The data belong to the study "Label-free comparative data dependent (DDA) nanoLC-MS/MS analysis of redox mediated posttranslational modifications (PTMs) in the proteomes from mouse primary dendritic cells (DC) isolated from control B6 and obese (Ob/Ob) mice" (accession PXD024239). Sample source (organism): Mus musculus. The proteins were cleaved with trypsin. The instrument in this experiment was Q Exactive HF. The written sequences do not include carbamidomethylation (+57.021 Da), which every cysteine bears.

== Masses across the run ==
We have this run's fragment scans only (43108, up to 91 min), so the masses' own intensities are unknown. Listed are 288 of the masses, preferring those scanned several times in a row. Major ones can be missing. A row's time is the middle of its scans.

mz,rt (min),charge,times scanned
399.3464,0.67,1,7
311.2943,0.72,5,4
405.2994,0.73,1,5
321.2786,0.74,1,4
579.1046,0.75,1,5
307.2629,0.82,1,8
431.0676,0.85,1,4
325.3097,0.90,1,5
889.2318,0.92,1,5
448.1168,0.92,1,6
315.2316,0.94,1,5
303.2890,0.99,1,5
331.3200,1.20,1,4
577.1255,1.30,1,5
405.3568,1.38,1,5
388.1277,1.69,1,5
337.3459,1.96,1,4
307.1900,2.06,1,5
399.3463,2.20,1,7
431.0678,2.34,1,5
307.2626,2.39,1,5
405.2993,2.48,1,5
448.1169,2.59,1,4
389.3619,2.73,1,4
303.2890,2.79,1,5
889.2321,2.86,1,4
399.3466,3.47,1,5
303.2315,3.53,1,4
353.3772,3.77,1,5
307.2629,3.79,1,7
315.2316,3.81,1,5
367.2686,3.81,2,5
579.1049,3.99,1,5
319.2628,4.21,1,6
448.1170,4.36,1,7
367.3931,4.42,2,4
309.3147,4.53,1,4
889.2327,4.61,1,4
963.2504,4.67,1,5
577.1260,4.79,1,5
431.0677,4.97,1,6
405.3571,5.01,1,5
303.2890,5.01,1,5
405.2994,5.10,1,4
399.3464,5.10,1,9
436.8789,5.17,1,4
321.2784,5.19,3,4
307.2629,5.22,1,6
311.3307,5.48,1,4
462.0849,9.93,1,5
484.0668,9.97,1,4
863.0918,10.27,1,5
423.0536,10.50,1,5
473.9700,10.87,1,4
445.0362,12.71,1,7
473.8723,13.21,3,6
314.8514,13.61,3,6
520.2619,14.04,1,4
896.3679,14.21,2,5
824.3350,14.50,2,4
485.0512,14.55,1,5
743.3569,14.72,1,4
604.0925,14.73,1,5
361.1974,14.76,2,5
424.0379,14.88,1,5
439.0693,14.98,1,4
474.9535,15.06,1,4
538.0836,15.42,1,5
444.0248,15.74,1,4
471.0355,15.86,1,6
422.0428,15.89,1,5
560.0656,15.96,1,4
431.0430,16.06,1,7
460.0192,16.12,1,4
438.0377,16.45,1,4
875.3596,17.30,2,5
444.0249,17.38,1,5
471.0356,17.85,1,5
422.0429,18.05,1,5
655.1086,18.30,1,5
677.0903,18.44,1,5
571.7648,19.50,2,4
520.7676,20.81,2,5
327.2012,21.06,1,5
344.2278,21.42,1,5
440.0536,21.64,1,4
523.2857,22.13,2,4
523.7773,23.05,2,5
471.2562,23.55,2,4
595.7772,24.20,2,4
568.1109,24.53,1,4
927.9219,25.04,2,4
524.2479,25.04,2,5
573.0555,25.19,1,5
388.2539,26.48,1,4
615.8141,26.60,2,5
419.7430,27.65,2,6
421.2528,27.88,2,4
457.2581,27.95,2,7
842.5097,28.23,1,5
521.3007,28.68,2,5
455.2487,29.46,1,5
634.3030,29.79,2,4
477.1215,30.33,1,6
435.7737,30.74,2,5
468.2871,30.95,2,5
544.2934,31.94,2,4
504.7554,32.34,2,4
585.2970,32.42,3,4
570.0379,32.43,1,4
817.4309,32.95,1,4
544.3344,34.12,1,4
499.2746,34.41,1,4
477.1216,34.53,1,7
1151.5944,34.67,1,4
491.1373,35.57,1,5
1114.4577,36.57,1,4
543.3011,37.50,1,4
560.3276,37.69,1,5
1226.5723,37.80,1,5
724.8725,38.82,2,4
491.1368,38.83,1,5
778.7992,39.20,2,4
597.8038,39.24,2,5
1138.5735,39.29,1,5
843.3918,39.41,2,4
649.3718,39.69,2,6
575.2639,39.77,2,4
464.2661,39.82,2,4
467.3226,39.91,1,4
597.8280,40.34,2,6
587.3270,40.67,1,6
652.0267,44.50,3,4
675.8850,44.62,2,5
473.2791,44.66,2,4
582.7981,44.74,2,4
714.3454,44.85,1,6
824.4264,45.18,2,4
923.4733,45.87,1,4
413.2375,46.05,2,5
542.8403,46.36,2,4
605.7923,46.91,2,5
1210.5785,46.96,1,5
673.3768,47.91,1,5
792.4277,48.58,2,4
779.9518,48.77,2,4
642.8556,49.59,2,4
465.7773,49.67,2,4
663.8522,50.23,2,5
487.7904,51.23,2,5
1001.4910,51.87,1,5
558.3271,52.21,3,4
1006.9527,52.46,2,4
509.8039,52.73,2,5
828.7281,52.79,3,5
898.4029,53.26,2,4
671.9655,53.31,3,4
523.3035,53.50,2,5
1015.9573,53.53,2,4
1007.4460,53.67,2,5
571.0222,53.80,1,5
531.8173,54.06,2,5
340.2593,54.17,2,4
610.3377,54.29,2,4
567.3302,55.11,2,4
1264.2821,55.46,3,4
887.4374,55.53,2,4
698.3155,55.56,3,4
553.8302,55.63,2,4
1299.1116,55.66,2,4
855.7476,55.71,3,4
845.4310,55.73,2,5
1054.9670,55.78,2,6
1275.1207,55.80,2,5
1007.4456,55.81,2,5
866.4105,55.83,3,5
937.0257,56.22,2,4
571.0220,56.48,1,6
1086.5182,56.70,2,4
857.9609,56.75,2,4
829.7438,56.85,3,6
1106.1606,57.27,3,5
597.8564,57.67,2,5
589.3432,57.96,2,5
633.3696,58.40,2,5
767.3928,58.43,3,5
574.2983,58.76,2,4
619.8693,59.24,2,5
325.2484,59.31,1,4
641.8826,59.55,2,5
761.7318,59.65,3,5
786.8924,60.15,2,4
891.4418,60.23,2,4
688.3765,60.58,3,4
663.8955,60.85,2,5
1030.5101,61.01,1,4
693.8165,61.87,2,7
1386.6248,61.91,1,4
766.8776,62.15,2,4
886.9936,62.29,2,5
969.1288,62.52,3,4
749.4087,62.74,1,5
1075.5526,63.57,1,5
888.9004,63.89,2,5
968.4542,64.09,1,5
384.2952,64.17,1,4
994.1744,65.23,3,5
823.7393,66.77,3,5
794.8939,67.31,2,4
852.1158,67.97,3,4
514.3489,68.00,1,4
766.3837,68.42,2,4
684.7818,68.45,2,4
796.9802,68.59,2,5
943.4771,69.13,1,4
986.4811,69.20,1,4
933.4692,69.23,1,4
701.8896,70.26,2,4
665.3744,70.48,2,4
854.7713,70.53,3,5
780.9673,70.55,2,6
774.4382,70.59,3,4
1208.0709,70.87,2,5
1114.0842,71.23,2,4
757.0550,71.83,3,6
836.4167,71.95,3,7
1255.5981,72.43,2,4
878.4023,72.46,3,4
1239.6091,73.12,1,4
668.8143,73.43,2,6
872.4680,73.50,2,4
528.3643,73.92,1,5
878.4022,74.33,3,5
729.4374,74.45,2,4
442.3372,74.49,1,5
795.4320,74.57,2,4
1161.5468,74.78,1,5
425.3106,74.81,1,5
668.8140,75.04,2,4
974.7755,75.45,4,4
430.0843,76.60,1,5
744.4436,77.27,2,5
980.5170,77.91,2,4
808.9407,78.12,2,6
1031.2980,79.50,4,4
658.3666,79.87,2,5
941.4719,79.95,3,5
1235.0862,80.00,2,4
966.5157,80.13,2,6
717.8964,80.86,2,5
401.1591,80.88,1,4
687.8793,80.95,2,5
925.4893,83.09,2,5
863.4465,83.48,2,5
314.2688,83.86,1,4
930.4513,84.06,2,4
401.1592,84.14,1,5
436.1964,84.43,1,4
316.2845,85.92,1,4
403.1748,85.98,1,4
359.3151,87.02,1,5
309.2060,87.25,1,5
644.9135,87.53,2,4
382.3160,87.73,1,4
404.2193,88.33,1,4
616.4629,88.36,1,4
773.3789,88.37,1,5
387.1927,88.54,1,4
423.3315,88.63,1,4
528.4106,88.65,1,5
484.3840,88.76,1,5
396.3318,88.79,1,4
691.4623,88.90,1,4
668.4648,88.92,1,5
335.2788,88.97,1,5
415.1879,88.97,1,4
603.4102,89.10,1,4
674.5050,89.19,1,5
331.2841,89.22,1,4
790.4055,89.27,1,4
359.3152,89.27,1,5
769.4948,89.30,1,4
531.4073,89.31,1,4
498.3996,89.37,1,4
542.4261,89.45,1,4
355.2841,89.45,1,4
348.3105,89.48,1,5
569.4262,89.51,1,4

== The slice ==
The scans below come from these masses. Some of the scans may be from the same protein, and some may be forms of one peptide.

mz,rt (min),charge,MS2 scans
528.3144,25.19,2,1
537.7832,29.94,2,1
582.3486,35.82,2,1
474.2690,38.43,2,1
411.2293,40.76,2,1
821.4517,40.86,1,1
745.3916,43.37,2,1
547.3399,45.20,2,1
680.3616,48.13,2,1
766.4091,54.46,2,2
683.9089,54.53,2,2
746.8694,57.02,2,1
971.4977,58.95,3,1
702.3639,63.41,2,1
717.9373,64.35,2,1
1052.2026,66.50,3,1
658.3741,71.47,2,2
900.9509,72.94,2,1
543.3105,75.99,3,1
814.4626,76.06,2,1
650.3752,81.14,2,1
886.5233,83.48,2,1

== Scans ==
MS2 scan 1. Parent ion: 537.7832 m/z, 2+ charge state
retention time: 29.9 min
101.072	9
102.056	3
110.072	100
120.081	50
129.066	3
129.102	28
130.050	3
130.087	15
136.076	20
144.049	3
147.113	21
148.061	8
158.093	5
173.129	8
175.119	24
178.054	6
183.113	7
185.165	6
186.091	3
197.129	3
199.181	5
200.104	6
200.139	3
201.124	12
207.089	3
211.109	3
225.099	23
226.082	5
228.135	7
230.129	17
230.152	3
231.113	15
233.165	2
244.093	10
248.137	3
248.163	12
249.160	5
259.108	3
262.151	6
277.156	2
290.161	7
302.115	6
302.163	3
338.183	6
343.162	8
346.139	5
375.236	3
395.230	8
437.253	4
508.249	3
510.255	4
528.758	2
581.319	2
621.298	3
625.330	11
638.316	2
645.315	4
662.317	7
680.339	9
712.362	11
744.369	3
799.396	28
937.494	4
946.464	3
Matches:
#1 HSIVQDFTK, probability 0.99
Source protein: DNA replication licensing factor MCM5 (Mcm5, P49718)
Fragment assignments: 101.07 immonium Q, 110.07 immonium H, 120.08 immonium F, 129.10 y1-H2O, 130.09 y1-NH3, 147.11 y1, 173.13 int. SI-CO, 183.11 int. SI-H2O, 200.14 int. VQ-CO, 201.12 int. SI, 207.09 b2-H2O, 225.10 b2, 228.14 int. VQ, 230.15 y2-H2O, 244.09 int. QD, 248.16 y2, 338.18 b3, 343.16 int. VQD, 395.23 y3, 437.25 b4, 510.26 y4, 638.32 y5, 680.34 b6, 937.49 y8

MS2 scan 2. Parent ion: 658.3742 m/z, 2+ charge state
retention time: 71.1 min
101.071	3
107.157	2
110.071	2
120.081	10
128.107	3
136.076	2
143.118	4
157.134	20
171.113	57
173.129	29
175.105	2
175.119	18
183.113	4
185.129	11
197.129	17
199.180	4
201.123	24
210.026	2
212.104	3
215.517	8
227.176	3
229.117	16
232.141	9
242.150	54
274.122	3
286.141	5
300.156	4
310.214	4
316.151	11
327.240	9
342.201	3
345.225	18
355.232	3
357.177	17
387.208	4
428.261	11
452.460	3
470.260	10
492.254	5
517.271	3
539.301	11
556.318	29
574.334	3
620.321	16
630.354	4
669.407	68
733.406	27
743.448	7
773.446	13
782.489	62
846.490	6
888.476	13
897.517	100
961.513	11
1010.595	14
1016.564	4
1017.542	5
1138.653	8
Matches:
#1 LGALDILQM[+15.9949]LGR, probability 0.99
Source protein: U5 small nuclear ribonucleoprotein 200 kDa helicase (Snrnp200, Q6P4T2)
Fragment assignments: 101.07 immonium Q, 143.12 a2, 171.11 b2, 175.12 y1, 232.14 y2, 242.15 b3, 300.16 int. ALD, 327.24 a4, 342.20 int. LDI, 345.23 y3, 355.23 b4, 357.18 int. GALD, 428.26 y4-CH4SO, 470.26 b5, 492.25 y4, 556.32 y5-CH4SO, 620.32 y5, 669.41 y6-CH4SO, 733.41 y6, 782.49 y7-CH4SO, 846.49 y7, 897.52 y8-CH4SO, 961.51 y8, 1010.60 y9-CH4SO, 1138.65 y11-CH4SO

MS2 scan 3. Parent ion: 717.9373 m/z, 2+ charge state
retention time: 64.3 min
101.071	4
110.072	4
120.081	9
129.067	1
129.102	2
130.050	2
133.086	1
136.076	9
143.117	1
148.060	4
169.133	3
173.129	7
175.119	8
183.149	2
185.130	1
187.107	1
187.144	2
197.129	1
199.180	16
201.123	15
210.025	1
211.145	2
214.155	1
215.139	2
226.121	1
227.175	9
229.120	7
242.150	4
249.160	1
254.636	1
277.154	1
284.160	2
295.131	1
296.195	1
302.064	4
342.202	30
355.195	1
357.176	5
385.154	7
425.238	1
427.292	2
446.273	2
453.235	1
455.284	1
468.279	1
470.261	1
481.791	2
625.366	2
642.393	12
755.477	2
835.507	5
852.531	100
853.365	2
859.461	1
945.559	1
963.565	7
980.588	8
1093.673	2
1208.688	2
Matches:
#1 LLDLQPLPVSALR, probability 0.99
Source protein: U5 small nuclear ribonucleoprotein 200 kDa helicase (Snrnp200, Q6P4T2)
Fragment assignments: 101.07 immonium Q, 169.13 int. PV-CO, 175.12 y1, 183.15 int. PL-CO, 185.13 int. AL, 187.11 int. VS, 197.13 int. PV, 199.18 a2, 201.12 int. LD-CO, 211.15 int. PL, 214.16 int. LQ-CO, 226.12 int. QP, 227.18 b2, 229.12 int. LD, 242.15 int. LQ, 284.16 int. PVS, 342.20 b3, 355.20 int. PVSA, 357.18 int. DLQ, 427.29 a4, 446.27 y4, 455.28 b4, 468.28 int. PVSAL, 470.26 int. LDLQ, 481.79 y9-H2O++, 625.37 y6-NH3, 642.39 y6, 755.48 y7, 835.51 y8-NH3, 852.53 y8, 963.57 y9-NH3, 980.59 y9, 1093.67 y10

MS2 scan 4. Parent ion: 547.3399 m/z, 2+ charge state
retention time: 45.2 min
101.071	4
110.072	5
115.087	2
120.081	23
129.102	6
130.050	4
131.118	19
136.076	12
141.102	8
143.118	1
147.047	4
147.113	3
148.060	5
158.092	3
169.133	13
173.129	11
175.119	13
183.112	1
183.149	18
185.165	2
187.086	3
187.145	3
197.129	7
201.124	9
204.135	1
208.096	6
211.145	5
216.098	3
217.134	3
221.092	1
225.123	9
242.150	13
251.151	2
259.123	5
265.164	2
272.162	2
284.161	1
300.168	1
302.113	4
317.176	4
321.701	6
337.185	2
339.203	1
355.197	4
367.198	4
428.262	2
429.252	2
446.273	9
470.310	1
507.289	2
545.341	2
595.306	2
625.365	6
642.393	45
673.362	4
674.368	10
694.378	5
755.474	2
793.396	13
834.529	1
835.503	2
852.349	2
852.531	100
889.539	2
Relative to scan 3, the neutral mass is about 341.19 Da lighter. The peaks in common include scan 3's y1, y4, y6, y7 and y8.
Matches:
#1 LQPLPVSALR, probability 0.99
Source protein: U5 small nuclear ribonucleoprotein 200 kDa helicase (Snrnp200, Q6P4T2)
Fragment assignments: 101.07 immonium Q, 158.09 y1-NH3, 169.13 int. PV-CO, 175.12 y1, 183.15 int. PL-CO, 197.13 int. PV, 211.15 int. PL, 225.12 b2-NH3, 242.15 b2, 272.16 int. SAL, 284.16 int. PVS, 321.70 y6++, 339.20 b3, 355.20 int. PVSA, 428.26 y4-H2O, 446.27 y4, 545.34 y5, 625.37 y6-NH3, 642.39 y6, 755.47 y7, 835.50 y8-NH3, 852.53 y8

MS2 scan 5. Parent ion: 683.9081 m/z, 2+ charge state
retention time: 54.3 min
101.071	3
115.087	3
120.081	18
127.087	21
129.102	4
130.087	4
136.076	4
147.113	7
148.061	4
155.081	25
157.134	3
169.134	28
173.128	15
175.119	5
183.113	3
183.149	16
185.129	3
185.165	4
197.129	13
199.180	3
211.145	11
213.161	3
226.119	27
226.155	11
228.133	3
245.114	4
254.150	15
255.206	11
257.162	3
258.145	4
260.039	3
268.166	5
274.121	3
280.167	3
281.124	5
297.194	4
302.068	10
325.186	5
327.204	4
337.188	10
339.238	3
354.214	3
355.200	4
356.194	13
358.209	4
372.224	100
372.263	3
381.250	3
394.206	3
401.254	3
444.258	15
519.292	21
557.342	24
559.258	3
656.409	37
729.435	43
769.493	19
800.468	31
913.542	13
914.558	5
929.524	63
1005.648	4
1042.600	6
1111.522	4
Matches:
#1 VTGPVIAPLFPQK, probability 0.99
Source protein: U5 small nuclear ribonucleoprotein 200 kDa helicase (Snrnp200, Q6P4T2)
Fragment assignments: 101.07 immonium Q, 120.08 immonium F, 129.10 y1-H2O, 130.09 y1-NH3, 147.11 y1, 173.13 a2, 183.11 b2-H2O, 254.15 int. GPV, 257.16 y2-H2O, 258.15 b3, 327.20 a4, 337.19 b4-H2O, 354.21 y3-H2O, 355.20 b4, 358.21 int. PLF, 372.22 y3, 381.25 int. PVIA, 519.29 y4, 729.44 y6, 800.47 y7, 913.54 y8

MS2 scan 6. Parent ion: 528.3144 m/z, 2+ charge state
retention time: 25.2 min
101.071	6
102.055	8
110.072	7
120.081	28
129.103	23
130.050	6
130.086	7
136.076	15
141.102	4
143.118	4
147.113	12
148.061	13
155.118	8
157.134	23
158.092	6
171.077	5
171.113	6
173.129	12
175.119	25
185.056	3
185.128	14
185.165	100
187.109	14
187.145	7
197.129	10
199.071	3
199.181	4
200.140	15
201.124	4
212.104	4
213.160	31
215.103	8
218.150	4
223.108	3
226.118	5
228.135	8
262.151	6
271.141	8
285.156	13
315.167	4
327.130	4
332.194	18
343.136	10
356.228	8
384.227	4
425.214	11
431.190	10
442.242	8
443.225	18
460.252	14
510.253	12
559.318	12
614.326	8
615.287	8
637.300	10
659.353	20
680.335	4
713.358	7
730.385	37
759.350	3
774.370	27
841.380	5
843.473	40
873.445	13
Matches:
#1 IVLGNVQNAK, probability 0.99
Source protein: U5 small nuclear ribonucleoprotein 200 kDa helicase (Snrnp200, Q6P4T2)
Fragment assignments: 101.07 immonium Q, 129.10 y1-H2O, 130.09 y1-NH3, 147.11 y1, 185.17 a2, 200.14 y2-H2O, 201.12 y2-NH3, 213.16 b2, 218.15 y2, 271.14 int. GNV, 285.16 int. LGN, 315.17 y3-NH3, 332.19 y3, 384.23 int. VLGN, 442.24 y4-H2O, 443.23 y4-NH3, 460.25 y4, 559.32 y5, 713.36 y7-NH3, 730.39 y7, 843.47 y8

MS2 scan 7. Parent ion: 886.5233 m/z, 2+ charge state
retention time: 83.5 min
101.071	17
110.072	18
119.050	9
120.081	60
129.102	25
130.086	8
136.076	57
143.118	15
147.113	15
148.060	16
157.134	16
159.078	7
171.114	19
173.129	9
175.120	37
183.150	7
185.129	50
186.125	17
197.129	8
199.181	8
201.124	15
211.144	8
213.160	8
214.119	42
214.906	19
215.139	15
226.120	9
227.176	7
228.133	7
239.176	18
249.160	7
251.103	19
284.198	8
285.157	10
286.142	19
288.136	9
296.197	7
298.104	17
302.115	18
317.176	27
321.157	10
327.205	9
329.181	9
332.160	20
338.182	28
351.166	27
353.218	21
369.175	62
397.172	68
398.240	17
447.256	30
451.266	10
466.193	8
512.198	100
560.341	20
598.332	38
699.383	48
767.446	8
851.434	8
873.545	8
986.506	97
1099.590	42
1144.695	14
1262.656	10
Matches:
#1 LAVNVMGTLLTVLTQAK, probability 0.90
Source protein: Integrator complex subunit 2 (Ints2, Q80UK8)
Fragment assignments: 101.07 immonium Q, 129.10 y1-H2O, 130.09 y1-NH3, 147.11 y1, 157.13 a2, 185.13 b2, 201.12 y2-NH3, 284.20 b3, 329.18 y3-NH3, 398.24 b4, 447.26 y4, 560.34 y5, 873.55 y8, 1144.70 y11

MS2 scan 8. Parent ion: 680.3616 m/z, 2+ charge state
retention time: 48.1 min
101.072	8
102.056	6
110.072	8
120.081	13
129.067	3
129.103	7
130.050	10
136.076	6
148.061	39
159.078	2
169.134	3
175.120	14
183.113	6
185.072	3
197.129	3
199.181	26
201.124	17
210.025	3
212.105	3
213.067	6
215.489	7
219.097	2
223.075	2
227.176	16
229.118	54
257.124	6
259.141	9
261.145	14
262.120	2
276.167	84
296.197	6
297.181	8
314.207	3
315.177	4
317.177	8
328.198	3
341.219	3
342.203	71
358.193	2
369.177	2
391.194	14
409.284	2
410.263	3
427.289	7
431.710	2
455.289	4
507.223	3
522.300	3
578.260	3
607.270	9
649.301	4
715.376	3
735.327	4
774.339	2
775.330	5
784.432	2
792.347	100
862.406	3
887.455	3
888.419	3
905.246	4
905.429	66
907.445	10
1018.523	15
Matches:
#1 IDLLLGQTDDTR, probability 0.99
Source protein: U5 small nuclear ribonucleoprotein 200 kDa helicase (Snrnp200, Q6P4T2)
Fragment assignments: 101.07 immonium Q, 175.12 y1, 199.18 int. LL-CO, 201.12 a2, 227.18 int. LL, 229.12 b2, 259.14 y2-NH3, 276.17 y2, 314.21 a3, 342.20 b3, 391.19 y3, 427.29 a4, 455.29 b4, 607.27 y5, 735.33 y6, 774.34 y7-H2O, 775.33 y7-NH3, 792.35 y7, 888.42 y8-NH3, 905.43 y8, 1018.52 y9

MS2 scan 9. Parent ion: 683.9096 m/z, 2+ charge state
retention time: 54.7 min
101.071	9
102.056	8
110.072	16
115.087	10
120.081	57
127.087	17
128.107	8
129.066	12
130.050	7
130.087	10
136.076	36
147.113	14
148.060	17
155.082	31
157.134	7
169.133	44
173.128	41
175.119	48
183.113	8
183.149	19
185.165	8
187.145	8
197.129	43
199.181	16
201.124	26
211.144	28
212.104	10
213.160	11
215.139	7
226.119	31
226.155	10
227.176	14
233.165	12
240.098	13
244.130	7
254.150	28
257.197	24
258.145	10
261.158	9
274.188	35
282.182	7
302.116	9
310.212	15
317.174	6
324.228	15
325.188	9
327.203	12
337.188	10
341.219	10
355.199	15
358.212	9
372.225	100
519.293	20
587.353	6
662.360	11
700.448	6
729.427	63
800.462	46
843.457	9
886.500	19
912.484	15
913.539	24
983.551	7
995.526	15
The same precursor as scan 5 and at about the same time. Shared peaks include scan 5's b3, b4, y1, y3, y4, y6 and y7.
Matches:
#1 VTGPVIAPLFPQK, probability 0.99
Source protein: U5 small nuclear ribonucleoprotein 200 kDa helicase (Snrnp200, Q6P4T2)
Fragment assignments: 101.07 immonium Q, 120.08 immonium F, 130.09 y1-NH3, 147.11 y1, 173.13 a2, 183.11 b2-H2O, 201.12 b2, 254.15 int. GPV, 258.15 b3, 282.18 int. IAP, 310.21 int. PVI, 327.20 a4, 337.19 b4-H2O, 355.20 b4, 358.21 int. PLF, 372.23 y3, 519.29 y4, 729.43 y6, 800.46 y7

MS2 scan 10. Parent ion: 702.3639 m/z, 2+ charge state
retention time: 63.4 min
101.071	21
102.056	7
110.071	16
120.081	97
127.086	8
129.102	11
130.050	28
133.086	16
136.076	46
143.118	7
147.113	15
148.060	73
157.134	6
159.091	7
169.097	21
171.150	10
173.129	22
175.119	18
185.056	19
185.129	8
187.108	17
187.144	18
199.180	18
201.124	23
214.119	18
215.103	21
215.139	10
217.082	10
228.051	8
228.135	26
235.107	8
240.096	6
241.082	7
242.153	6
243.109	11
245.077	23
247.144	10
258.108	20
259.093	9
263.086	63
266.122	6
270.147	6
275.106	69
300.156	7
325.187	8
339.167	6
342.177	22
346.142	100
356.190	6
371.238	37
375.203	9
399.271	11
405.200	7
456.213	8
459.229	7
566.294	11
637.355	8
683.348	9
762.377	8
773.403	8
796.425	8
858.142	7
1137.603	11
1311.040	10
Matches:
#1 NVQNINLFVVDE, probability 0.99
Source protein: U5 small nuclear ribonucleoprotein 200 kDa helicase (Snrnp200, Q6P4T2)
Fragment assignments: 101.07 immonium Q, 102.06 immonium E, 120.08 immonium F, 130.05 y1-H2O, 148.06 y1, 214.12 b2, 245.08 y2-H2O, 263.09 y2, 342.18 b3, 356.19 int. QNI, 375.20 int. NLF, 456.21 b4, 683.35 b6, 796.43 b7

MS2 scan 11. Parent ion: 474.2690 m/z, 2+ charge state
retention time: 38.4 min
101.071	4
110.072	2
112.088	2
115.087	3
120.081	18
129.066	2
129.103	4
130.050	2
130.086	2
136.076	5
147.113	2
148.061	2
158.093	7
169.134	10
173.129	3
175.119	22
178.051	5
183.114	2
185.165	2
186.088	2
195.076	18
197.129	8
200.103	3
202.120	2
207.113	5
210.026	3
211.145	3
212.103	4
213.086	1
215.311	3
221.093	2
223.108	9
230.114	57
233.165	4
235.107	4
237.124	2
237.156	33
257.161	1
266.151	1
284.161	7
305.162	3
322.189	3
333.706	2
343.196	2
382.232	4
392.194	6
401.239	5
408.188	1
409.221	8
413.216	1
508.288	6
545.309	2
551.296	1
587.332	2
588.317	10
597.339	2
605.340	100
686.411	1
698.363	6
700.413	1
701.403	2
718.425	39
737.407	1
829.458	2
Matches:
#1 TQLPVSFR, probability 0.99
Source protein: U5 small nuclear ribonucleoprotein 200 kDa helicase (Snrnp200, Q6P4T2)
Fragment assignments: 101.07 immonium Q, 112.09 immonium R-NH3, 120.08 immonium F, 158.09 y1-NH3, 169.13 int. PV-CO, 175.12 y1, 197.13 int. PV, 202.12 a2, 207.11 int. SF-CO, 211.15 int. LP, 212.10 b2-H2O, 213.09 b2-NH3, 230.11 b2, 235.11 int. SF, 266.15 int. PVS-H2O, 284.16 int. PVS, 305.16 y2-NH3, 322.19 y2, 343.20 b3, 392.19 y3-NH3, 409.22 y3, 508.29 y4, 587.33 y5-H2O, 588.32 y5-NH3, 605.34 y5, 700.41 y6-H2O, 701.40 y6-NH3, 718.43 y6, 829.46 y7-NH3

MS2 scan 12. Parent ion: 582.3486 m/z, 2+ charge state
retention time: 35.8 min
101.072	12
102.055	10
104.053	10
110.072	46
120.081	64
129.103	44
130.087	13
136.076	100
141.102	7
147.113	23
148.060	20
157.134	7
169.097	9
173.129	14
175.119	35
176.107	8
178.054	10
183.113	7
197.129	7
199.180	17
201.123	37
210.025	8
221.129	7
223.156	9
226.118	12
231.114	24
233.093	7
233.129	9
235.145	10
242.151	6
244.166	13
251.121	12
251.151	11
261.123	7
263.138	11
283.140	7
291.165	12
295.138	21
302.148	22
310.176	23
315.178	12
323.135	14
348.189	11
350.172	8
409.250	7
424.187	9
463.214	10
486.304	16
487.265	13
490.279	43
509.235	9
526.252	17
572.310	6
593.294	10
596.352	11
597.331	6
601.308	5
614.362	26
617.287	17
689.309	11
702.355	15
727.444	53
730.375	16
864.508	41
Matches:
#1 LSVHLQPITR, probability 0.99
Source protein: U5 small nuclear ribonucleoprotein 200 kDa helicase (Snrnp200, Q6P4T2)
Fragment assignments: 101.07 immonium Q, 110.07 immonium H, 173.13 a2, 175.12 y1, 183.11 b2-H2O, 201.12 b2, 486.30 y4, 596.35 y5-H2O, 597.33 y5-NH3, 614.36 y5, 727.44 y6, 864.51 y7

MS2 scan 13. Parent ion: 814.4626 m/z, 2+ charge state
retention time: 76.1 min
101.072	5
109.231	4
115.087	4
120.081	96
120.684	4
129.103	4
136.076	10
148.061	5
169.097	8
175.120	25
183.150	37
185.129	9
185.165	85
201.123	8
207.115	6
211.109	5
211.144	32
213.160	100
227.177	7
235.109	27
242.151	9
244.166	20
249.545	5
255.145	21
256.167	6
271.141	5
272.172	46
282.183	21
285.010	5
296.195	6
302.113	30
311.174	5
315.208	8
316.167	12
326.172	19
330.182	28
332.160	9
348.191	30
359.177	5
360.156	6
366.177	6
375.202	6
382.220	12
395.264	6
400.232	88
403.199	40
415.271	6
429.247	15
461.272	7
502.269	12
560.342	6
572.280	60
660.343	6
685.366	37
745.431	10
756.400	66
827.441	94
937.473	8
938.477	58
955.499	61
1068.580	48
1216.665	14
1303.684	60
Matches:
#1 VLLSFIQAALGDQPR, probability 0.99
Source protein: U5 small nuclear ribonucleoprotein 200 kDa helicase (Snrnp200, Q6P4T2)
Fragment assignments: 101.07 immonium Q, 120.08 immonium F, 175.12 y1, 185.13 int. AL, 185.17 a2, 201.12 int. LS, 207.12 int. SF-CO, 213.16 b2, 227.18 int. LL, 235.11 int. SF, 242.15 int. IQ, 255.15 y2-NH3, 256.17 int. AAL, 271.14 int. QAA, 272.17 y2, 330.18 int. LSF-H2O, 348.19 int. LSF, 382.22 y3-H2O, 395.26 b4-H2O, 400.23 y3, 560.34 b5, 572.28 y5, 685.37 y6, 756.40 y7, 827.44 y8, 938.48 y9-NH3, 955.50 y9, 1068.58 y10

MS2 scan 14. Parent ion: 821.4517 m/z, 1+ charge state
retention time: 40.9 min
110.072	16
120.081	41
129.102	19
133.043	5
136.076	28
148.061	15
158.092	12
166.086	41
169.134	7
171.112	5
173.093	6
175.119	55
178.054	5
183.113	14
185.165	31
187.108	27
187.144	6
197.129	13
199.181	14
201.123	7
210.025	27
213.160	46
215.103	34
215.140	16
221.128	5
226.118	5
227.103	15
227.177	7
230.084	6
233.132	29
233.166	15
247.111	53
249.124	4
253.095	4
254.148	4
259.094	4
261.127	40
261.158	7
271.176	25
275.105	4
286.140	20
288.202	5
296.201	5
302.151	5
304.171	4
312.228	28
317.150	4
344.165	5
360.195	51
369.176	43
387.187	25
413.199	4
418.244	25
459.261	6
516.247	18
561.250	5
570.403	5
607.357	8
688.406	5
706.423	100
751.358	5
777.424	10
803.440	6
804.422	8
Matches:
#1 DVATFLR, probability 0.99
Source protein: U5 small nuclear ribonucleoprotein 200 kDa helicase (Snrnp200, Q6P4T2) (or a close relative)
Fragment assignments: 120.08 immonium F, 175.12 y1, 187.11 a2, 215.10 b2, 286.14 b3, 288.20 y2, 369.18 b4-H2O, 387.19 b4, 516.25 b5-H2O, 607.36 y5, 688.41 y6-H2O, 706.42 y6, 803.44 p-H2O, 804.42 p-NH3

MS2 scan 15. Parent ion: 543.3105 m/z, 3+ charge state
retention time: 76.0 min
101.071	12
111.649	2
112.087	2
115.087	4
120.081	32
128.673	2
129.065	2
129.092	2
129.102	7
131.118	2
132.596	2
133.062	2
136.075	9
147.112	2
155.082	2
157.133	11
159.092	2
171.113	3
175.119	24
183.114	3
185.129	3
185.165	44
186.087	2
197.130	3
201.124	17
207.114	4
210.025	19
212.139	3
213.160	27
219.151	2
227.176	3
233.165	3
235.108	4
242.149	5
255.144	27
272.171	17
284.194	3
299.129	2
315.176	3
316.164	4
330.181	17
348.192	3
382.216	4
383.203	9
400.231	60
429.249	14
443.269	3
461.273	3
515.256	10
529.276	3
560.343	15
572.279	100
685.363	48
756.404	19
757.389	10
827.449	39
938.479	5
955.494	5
Same neutral mass as scan 13, in a different charge state and at about the same time. The peaks in common include that scan's y1, y2, y3, y5, y6, y7, y8 and y9.
Matches:
#1 VLLSFIQAALGDQPR, probability 0.99
Source protein: U5 small nuclear ribonucleoprotein 200 kDa helicase (Snrnp200, Q6P4T2)
Fragment assignments: 101.07 immonium Q, 112.09 immonium R-NH3, 120.08 immonium F, 157.13 int. AL-CO, 171.11 int. LG, 175.12 y1, 183.11 int. LS-H2O, 185.13 int. AL, 185.17 a2, 201.12 int. LS, 207.11 int. SF-CO, 213.16 b2, 227.18 int. LL, 235.11 int. SF, 242.15 int. IQ, 255.14 y2-NH3, 272.17 y2, 330.18 int. LSF-H2O, 348.19 int. LSF, 383.20 y3-NH3, 400.23 y3, 461.27 int. LLSF, 515.26 y4, 560.34 b5, 572.28 y5, 685.36 y6, 756.40 y7, 827.45 y8, 938.48 y9-NH3, 955.49 y9

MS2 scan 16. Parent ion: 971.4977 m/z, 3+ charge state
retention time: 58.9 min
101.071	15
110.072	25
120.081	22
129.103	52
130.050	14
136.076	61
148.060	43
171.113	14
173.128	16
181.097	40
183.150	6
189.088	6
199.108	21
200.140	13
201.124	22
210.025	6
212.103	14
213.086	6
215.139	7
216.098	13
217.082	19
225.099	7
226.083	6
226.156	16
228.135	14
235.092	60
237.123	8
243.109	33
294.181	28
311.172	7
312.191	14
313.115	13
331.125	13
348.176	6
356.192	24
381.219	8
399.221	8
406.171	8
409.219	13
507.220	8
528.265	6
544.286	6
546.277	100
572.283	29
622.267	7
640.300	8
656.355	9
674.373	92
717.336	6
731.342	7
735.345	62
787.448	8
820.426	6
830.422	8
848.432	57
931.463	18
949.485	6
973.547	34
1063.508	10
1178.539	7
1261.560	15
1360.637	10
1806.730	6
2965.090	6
Matches:
#1 IASHYYITNDTVQTYNQLLKPTLSE, probability 0.99
Source protein: U5 small nuclear ribonucleoprotein 200 kDa helicase (Snrnp200, Q6P4T2)
Fragment assignments: 101.07 immonium Q, 110.07 immonium H, 130.05 y1-H2O, 136.08 immonium Y, 148.06 y1, 171.11 int. PT-CO, 173.13 int. TV-CO, 181.10 int. PT-H2O, 199.11 int. PT, 200.14 int. VQ-CO, 201.12 int. TV, 215.14 int. IT, 216.10 int. TN, 217.08 y2-H2O, 225.10 int. SH, 226.16 int. KP, 228.14 int. VQ, 235.09 y2, 243.11 int. NQ, 294.18 int. PTL-H2O, 312.19 int. PTL, 313.12 int. TND-H2O, 331.13 int. TND, 348.18 y3, 356.19 int. NQL, 399.22 int. PTLS, 406.17 int. YNQ, 409.22 b4, 507.22 int. QTYN, 528.27 y5-H2O, 544.29 a5, 546.28 y5, 572.28 b5, 640.30 b11++, 656.36 y6-H2O, 674.37 y6, 717.34 b6-H2O, 735.35 b6, 787.45 y7, 830.42 b7-H2O, 848.43 b7, 931.46 b8-H2O, 949.49 b8, 1178.54 b10

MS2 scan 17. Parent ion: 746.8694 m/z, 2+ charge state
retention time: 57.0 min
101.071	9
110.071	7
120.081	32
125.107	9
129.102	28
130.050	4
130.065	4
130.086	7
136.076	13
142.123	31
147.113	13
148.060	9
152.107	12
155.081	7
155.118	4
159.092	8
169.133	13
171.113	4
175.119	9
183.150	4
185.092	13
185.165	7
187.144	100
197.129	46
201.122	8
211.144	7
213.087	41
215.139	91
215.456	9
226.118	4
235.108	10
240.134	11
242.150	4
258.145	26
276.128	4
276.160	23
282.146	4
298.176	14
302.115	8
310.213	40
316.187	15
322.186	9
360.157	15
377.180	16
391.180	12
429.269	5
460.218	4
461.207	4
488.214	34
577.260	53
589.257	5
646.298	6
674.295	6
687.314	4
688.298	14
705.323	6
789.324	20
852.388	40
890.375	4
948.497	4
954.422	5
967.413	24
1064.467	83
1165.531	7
Matches:
#1 LTITPDFQWDEK, probability 0.99
Source protein: U5 small nuclear ribonucleoprotein 200 kDa helicase (Snrnp200, Q6P4T2)
Fragment assignments: 101.07 immonium Q, 120.08 immonium F, 129.10 y1-H2O, 130.09 y1-NH3, 147.11 y1, 159.09 immonium W, 185.09 int. PD-CO, 187.14 a2, 197.13 b2-H2O, 213.09 int. PD, 215.14 b2, 258.15 y2-H2O, 276.16 y2, 298.18 int. TIT-H2O, 302.12 int. WD, 310.21 b3-H2O, 316.19 int. TIT, 360.16 int. PDF, 391.18 y3, 429.27 b4, 488.21 int. PDFQ, 577.26 y4, 674.30 int. PDFQW, 687.31 y5-H2O, 688.30 y5-NH3, 705.32 y5, 789.32 int. PDFQWD, 852.39 y6, 967.41 y7, 1064.47 y8, 1165.53 y9

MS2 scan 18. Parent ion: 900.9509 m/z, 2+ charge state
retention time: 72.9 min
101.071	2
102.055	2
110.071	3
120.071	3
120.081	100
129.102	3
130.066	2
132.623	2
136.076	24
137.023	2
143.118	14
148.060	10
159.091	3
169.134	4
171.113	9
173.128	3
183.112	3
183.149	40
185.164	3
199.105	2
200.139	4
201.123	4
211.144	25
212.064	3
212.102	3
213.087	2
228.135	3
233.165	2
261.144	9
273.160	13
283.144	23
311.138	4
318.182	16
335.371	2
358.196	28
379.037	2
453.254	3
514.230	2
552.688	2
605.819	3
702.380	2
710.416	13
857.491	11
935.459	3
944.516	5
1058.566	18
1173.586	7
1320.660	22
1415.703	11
Matches:
#1 GLFYFDNSFRPVPLE, probability 0.99
Source protein: U5 small nuclear ribonucleoprotein 200 kDa helicase (Snrnp200, Q6P4T2)
Fragment assignments: 102.06 immonium E, 120.08 immonium F, 136.08 immonium Y, 143.12 a2, 148.06 y1, 171.11 b2, 183.15 int. PL-CO, 211.14 int. PL, 261.14 y2, 283.14 int. FY-CO, 311.14 int. FY, 318.18 b3, 358.20 y3, 710.42 y6, 857.49 y7, 944.52 y8, 1058.57 y9, 1173.59 y10, 1320.66 y11

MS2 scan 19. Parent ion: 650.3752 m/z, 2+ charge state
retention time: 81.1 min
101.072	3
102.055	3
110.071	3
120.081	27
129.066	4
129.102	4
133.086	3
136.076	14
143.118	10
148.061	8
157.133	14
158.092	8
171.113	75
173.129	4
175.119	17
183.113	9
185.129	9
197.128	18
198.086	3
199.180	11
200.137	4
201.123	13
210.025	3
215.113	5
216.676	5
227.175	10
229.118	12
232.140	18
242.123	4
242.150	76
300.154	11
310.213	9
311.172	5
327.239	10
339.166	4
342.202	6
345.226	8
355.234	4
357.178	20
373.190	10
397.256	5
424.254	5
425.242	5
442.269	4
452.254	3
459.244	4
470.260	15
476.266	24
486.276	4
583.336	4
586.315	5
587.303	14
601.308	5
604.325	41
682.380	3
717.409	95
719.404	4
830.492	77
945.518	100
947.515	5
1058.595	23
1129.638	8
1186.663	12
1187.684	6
Against scan 2, this peptide measures about 16.00 Da lighter. Shared peaks include scan 2's b2, b3, b4, b5, y1, y2 and y3. Moved by the same mass: that scan's y4 to 476.27, y5 to 604.33, y6 to 717.41, y7 to 830.49, y8 to 945.52.
Matches:
#1 LGALDILQMLGR, probability 0.99
Source protein: U5 small nuclear ribonucleoprotein 200 kDa helicase (Snrnp200, Q6P4T2)
Fragment assignments: 101.07 immonium Q, 129.07 int. GA, 143.12 a2, 157.13 int. AL-CO, 158.09 y1-NH3, 171.11 b2, 175.12 y1, 185.13 int. AL, 199.18 int. IL-CO, 201.12 int. LD-CO, 215.11 y2-NH3, 227.18 int. IL, 229.12 int. LD, 232.14 y2, 242.15 b3, 300.15 int. ALD, 327.24 a4, 342.20 int. LDI, 345.23 y3, 355.23 b4, 357.18 int. GALD, 373.19 int. LQM, 442.27 a5, 452.25 b5-H2O, 470.26 b5, 476.27 y4, 486.28 int. ILQM, 587.30 y5-NH3, 604.33 y5, 717.41 y6, 830.49 y7, 945.52 y8, 1058.60 y9, 1129.64 y10, 1186.66 y11

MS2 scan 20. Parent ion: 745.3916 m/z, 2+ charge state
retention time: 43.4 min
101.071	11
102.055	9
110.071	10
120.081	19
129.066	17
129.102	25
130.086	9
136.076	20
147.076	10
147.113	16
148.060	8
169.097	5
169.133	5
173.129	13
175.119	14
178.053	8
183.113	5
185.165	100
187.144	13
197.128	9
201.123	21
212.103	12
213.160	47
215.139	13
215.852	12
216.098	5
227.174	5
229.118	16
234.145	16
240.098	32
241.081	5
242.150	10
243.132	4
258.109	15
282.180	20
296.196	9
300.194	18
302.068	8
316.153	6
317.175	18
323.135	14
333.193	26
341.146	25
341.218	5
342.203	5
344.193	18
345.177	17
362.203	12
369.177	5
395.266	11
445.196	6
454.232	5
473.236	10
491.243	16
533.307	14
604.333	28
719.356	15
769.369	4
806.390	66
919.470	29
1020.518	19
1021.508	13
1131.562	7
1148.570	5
Matches:
#1 LVEQTLSDLEQSK, probability 0.99
Source protein: U5 small nuclear ribonucleoprotein 200 kDa helicase (Snrnp200, Q6P4T2)
Fragment assignments: 101.07 immonium Q, 102.06 immonium E, 129.10 y1-H2O, 130.09 y1-NH3, 147.11 y1, 173.13 int. LS-CO, 183.11 int. LS-H2O, 185.17 a2, 187.14 int. TL-CO, 197.13 int. TL-H2O, 201.12 int. LS, 213.16 b2, 215.14 int. TL, 216.10 int. QS, 229.12 int. VE, 234.15 y2, 240.10 int. EQ-H2O, 243.13 int. LE, 258.11 int. EQ, 316.15 int. LSD, 342.20 b3, 344.19 y3-H2O, 345.18 y3-NH3, 362.20 y3, 445.20 int. SDLE, 473.24 y4-H2O, 491.24 y4, 604.33 y5, 719.36 y6, 806.39 y7, 919.47 y8, 1020.52 y9, 1131.56 y10-NH3, 1148.57 y10

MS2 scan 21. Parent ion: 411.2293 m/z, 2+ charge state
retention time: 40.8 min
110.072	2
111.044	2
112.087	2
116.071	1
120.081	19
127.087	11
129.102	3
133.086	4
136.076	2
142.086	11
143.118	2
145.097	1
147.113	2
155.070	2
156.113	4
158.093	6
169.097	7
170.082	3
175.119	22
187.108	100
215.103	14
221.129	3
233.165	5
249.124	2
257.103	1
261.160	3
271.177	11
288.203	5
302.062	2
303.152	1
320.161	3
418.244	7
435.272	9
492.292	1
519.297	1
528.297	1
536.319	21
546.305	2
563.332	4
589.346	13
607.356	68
The same neutral mass as scan 14, at another charge and at about the same time. Recurring here: that scan's b2, y1, y2 and y5.
Matches:
#1 DVATFLR, probability 0.99
Source protein: U5 small nuclear ribonucleoprotein 200 kDa helicase (Snrnp200, Q6P4T2) (or a close relative)
Fragment assignments: 112.09 immonium R-NH3, 120.08 immonium F, 158.09 y1-NH3, 175.12 y1, 187.11 a2, 215.10 b2, 221.13 int. TF-CO, 233.17 int. FL-CO, 249.12 int. TF, 261.16 int. FL, 271.18 y2-NH3, 288.20 y2, 320.16 int. ATF, 418.24 y3-NH3, 435.27 y3, 519.30 y4-NH3, 536.32 y4, 589.35 y5-H2O, 607.36 y5

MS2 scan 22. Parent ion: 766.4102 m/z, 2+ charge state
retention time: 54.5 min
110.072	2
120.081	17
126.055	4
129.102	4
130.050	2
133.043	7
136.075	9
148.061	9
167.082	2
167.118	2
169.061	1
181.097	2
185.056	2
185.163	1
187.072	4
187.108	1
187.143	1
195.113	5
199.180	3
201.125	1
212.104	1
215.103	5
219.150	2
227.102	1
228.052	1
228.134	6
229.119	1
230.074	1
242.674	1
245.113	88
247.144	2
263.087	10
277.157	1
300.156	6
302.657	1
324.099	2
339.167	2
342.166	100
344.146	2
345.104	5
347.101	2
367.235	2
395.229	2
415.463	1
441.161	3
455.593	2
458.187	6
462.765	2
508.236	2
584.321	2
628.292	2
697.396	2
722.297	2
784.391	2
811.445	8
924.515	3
Compared with scan 10, the neutral mass is about 128.09 Da heavier. Shared peaks include that scan's y1 and y2. Shifted by that mass: scan 10's b6 to 811.45 (b7 here), b7 to 924.52 (b8 here).
Matches:
#1 KNVQNINLFVVDE, probability 0.75
#2 none of these, probability 0.25
Source protein: U5 small nuclear ribonucleoprotein 200 kDa helicase (Snrnp200, Q6P4T2), if the peptide is right
Fragment assignments: 120.08 immonium F, 130.05 y1-H2O, 148.06 y1, 263.09 y2, 344.15 y3-H2O, 462.77 b8++, 584.32 b5, 697.40 b6, 811.45 b7, 924.52 b8

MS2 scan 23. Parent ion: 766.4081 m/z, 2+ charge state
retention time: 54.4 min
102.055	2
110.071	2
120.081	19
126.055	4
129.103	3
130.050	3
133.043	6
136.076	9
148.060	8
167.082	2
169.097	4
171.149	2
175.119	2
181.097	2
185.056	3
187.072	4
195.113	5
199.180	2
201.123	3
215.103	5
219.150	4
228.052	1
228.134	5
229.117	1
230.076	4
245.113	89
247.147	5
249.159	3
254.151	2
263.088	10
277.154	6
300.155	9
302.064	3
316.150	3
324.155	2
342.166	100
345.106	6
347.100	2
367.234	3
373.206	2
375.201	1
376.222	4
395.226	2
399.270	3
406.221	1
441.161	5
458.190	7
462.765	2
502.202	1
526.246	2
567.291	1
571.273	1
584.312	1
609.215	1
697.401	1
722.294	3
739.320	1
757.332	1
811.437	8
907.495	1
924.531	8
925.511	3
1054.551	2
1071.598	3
Relative to scan 10, this peptide measures about 128.09 Da heavier. The peaks in common include scan 10's y1 and y2. Moved by the same mass: scan 10's b4 to 584.31 (b5 here), b6 to 811.44 (b7 here), b7 to 924.53 (b8 here).
Matches:
#1 KNVQNINLFVVDE, probability 0.99
Source protein: U5 small nuclear ribonucleoprotein 200 kDa helicase (Snrnp200, Q6P4T2)
Fragment assignments: 102.06 immonium E, 120.08 immonium F, 130.05 y1-H2O, 148.06 y1, 263.09 y2, 406.22 b7++, 462.77 b8++, 567.29 b5-NH3, 584.31 b5, 697.40 b6, 811.44 b7, 907.50 b8-NH3, 924.53 b8, 1054.55 b9-NH3, 1071.60 b9

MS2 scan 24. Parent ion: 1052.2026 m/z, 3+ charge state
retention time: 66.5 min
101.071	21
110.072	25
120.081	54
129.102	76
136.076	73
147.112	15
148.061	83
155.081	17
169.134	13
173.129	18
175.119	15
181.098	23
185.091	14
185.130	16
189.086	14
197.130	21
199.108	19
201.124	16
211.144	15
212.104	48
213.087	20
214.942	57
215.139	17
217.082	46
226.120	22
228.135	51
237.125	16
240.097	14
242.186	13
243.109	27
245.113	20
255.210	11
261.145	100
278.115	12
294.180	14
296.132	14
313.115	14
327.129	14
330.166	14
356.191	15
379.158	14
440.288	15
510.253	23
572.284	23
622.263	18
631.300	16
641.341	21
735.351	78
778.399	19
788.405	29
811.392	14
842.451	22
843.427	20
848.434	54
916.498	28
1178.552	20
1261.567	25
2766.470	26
Relative to scan 16, the neutral mass is about 242.11 Da heavier. Recurring here: scan 16's b5, b6, b7, b10 and y1. Moved by the same mass: that scan's y5 to 788.41 (y7 here), y6 to 916.50 (y8 here).
Matches:
#1 IASHYYITNDTVQTYNQLLKPTLSEIE, probability 0.90
Source protein: U5 small nuclear ribonucleoprotein 200 kDa helicase (Snrnp200, Q6P4T2)
Fragment assignments: 101.07 immonium Q, 110.07 immonium H, 136.08 immonium Y, 148.06 y1, 185.13 b2, 261.15 y2, 330.17 int. LSE, 356.19 int. NQL, 440.29 int. LKPT, 572.28 b5, 631.30 b11-H2O++, 735.35 b6, 788.41 y7, 848.43 b7, 916.50 y8, 1178.55 b10

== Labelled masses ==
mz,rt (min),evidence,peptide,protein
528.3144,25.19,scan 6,IVLGNVQNAK,Snrnp200
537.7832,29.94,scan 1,HSIVQDFTK,Mcm5
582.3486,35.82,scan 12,LSVHLQPITR,Snrnp200
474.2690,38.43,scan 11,TQLPVSFR,Snrnp200
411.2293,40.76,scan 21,DVATFLR,Snrnp200 (or a close relative)
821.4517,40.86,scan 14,DVATFLR,Snrnp200 (or a close relative)
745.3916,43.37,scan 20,LVEQTLSDLEQSK,Snrnp200
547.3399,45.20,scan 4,LQPLPVSALR,Snrnp200
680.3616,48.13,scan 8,IDLLLGQTDDTR,Snrnp200
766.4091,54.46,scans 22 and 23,KNVQNINLFVVDE,Snrnp200
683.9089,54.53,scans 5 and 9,VTGPVIAPLFPQK,Snrnp200
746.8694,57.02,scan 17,LTITPDFQWDEK,Snrnp200
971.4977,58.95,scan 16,IASHYYITNDTVQTYNQLLKPTLSE,Snrnp200
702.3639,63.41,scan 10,NVQNINLFVVDE,Snrnp200
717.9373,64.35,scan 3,LLDLQPLPVSALR,Snrnp200
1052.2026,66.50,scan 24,IASHYYITNDTVQTYNQLLKPTLSEIE,Snrnp200
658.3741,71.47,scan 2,LGALDILQM[+15.9949]LGR,Snrnp200
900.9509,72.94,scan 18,GLFYFDNSFRPVPLE,Snrnp200
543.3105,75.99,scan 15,VLLSFIQAALGDQPR,Snrnp200
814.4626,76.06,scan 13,VLLSFIQAALGDQPR,Snrnp200
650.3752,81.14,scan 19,LGALDILQMLGR,Snrnp200
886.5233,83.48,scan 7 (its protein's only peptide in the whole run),LAVNVMGTLLTVLTQAK,Ints2 (rests on one peptide)

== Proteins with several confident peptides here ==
- Scans 2, 3, 4, 5, 6, 8, 9, 10, 11, 12, 13, 14, 15, 16, 17, 18, 19, 20, 21, 23 and 24: 17 peptides of U5 small nuclear ribonucleoprotein 200 kDa helicase (Snrnp200, Q6P4T2). These scans cover residues 115-129, 157-168, 660-666, 672-686, 844-855, 905-914, 987-1013, 1186-1195, 1202-1213, 1280-1287, 1301-1313, 1443-1455, 1788-1800 and 2047-2059 of its 2136 residues. 1 of the peptides could also come from a close relative. Scan 22 may belong here too.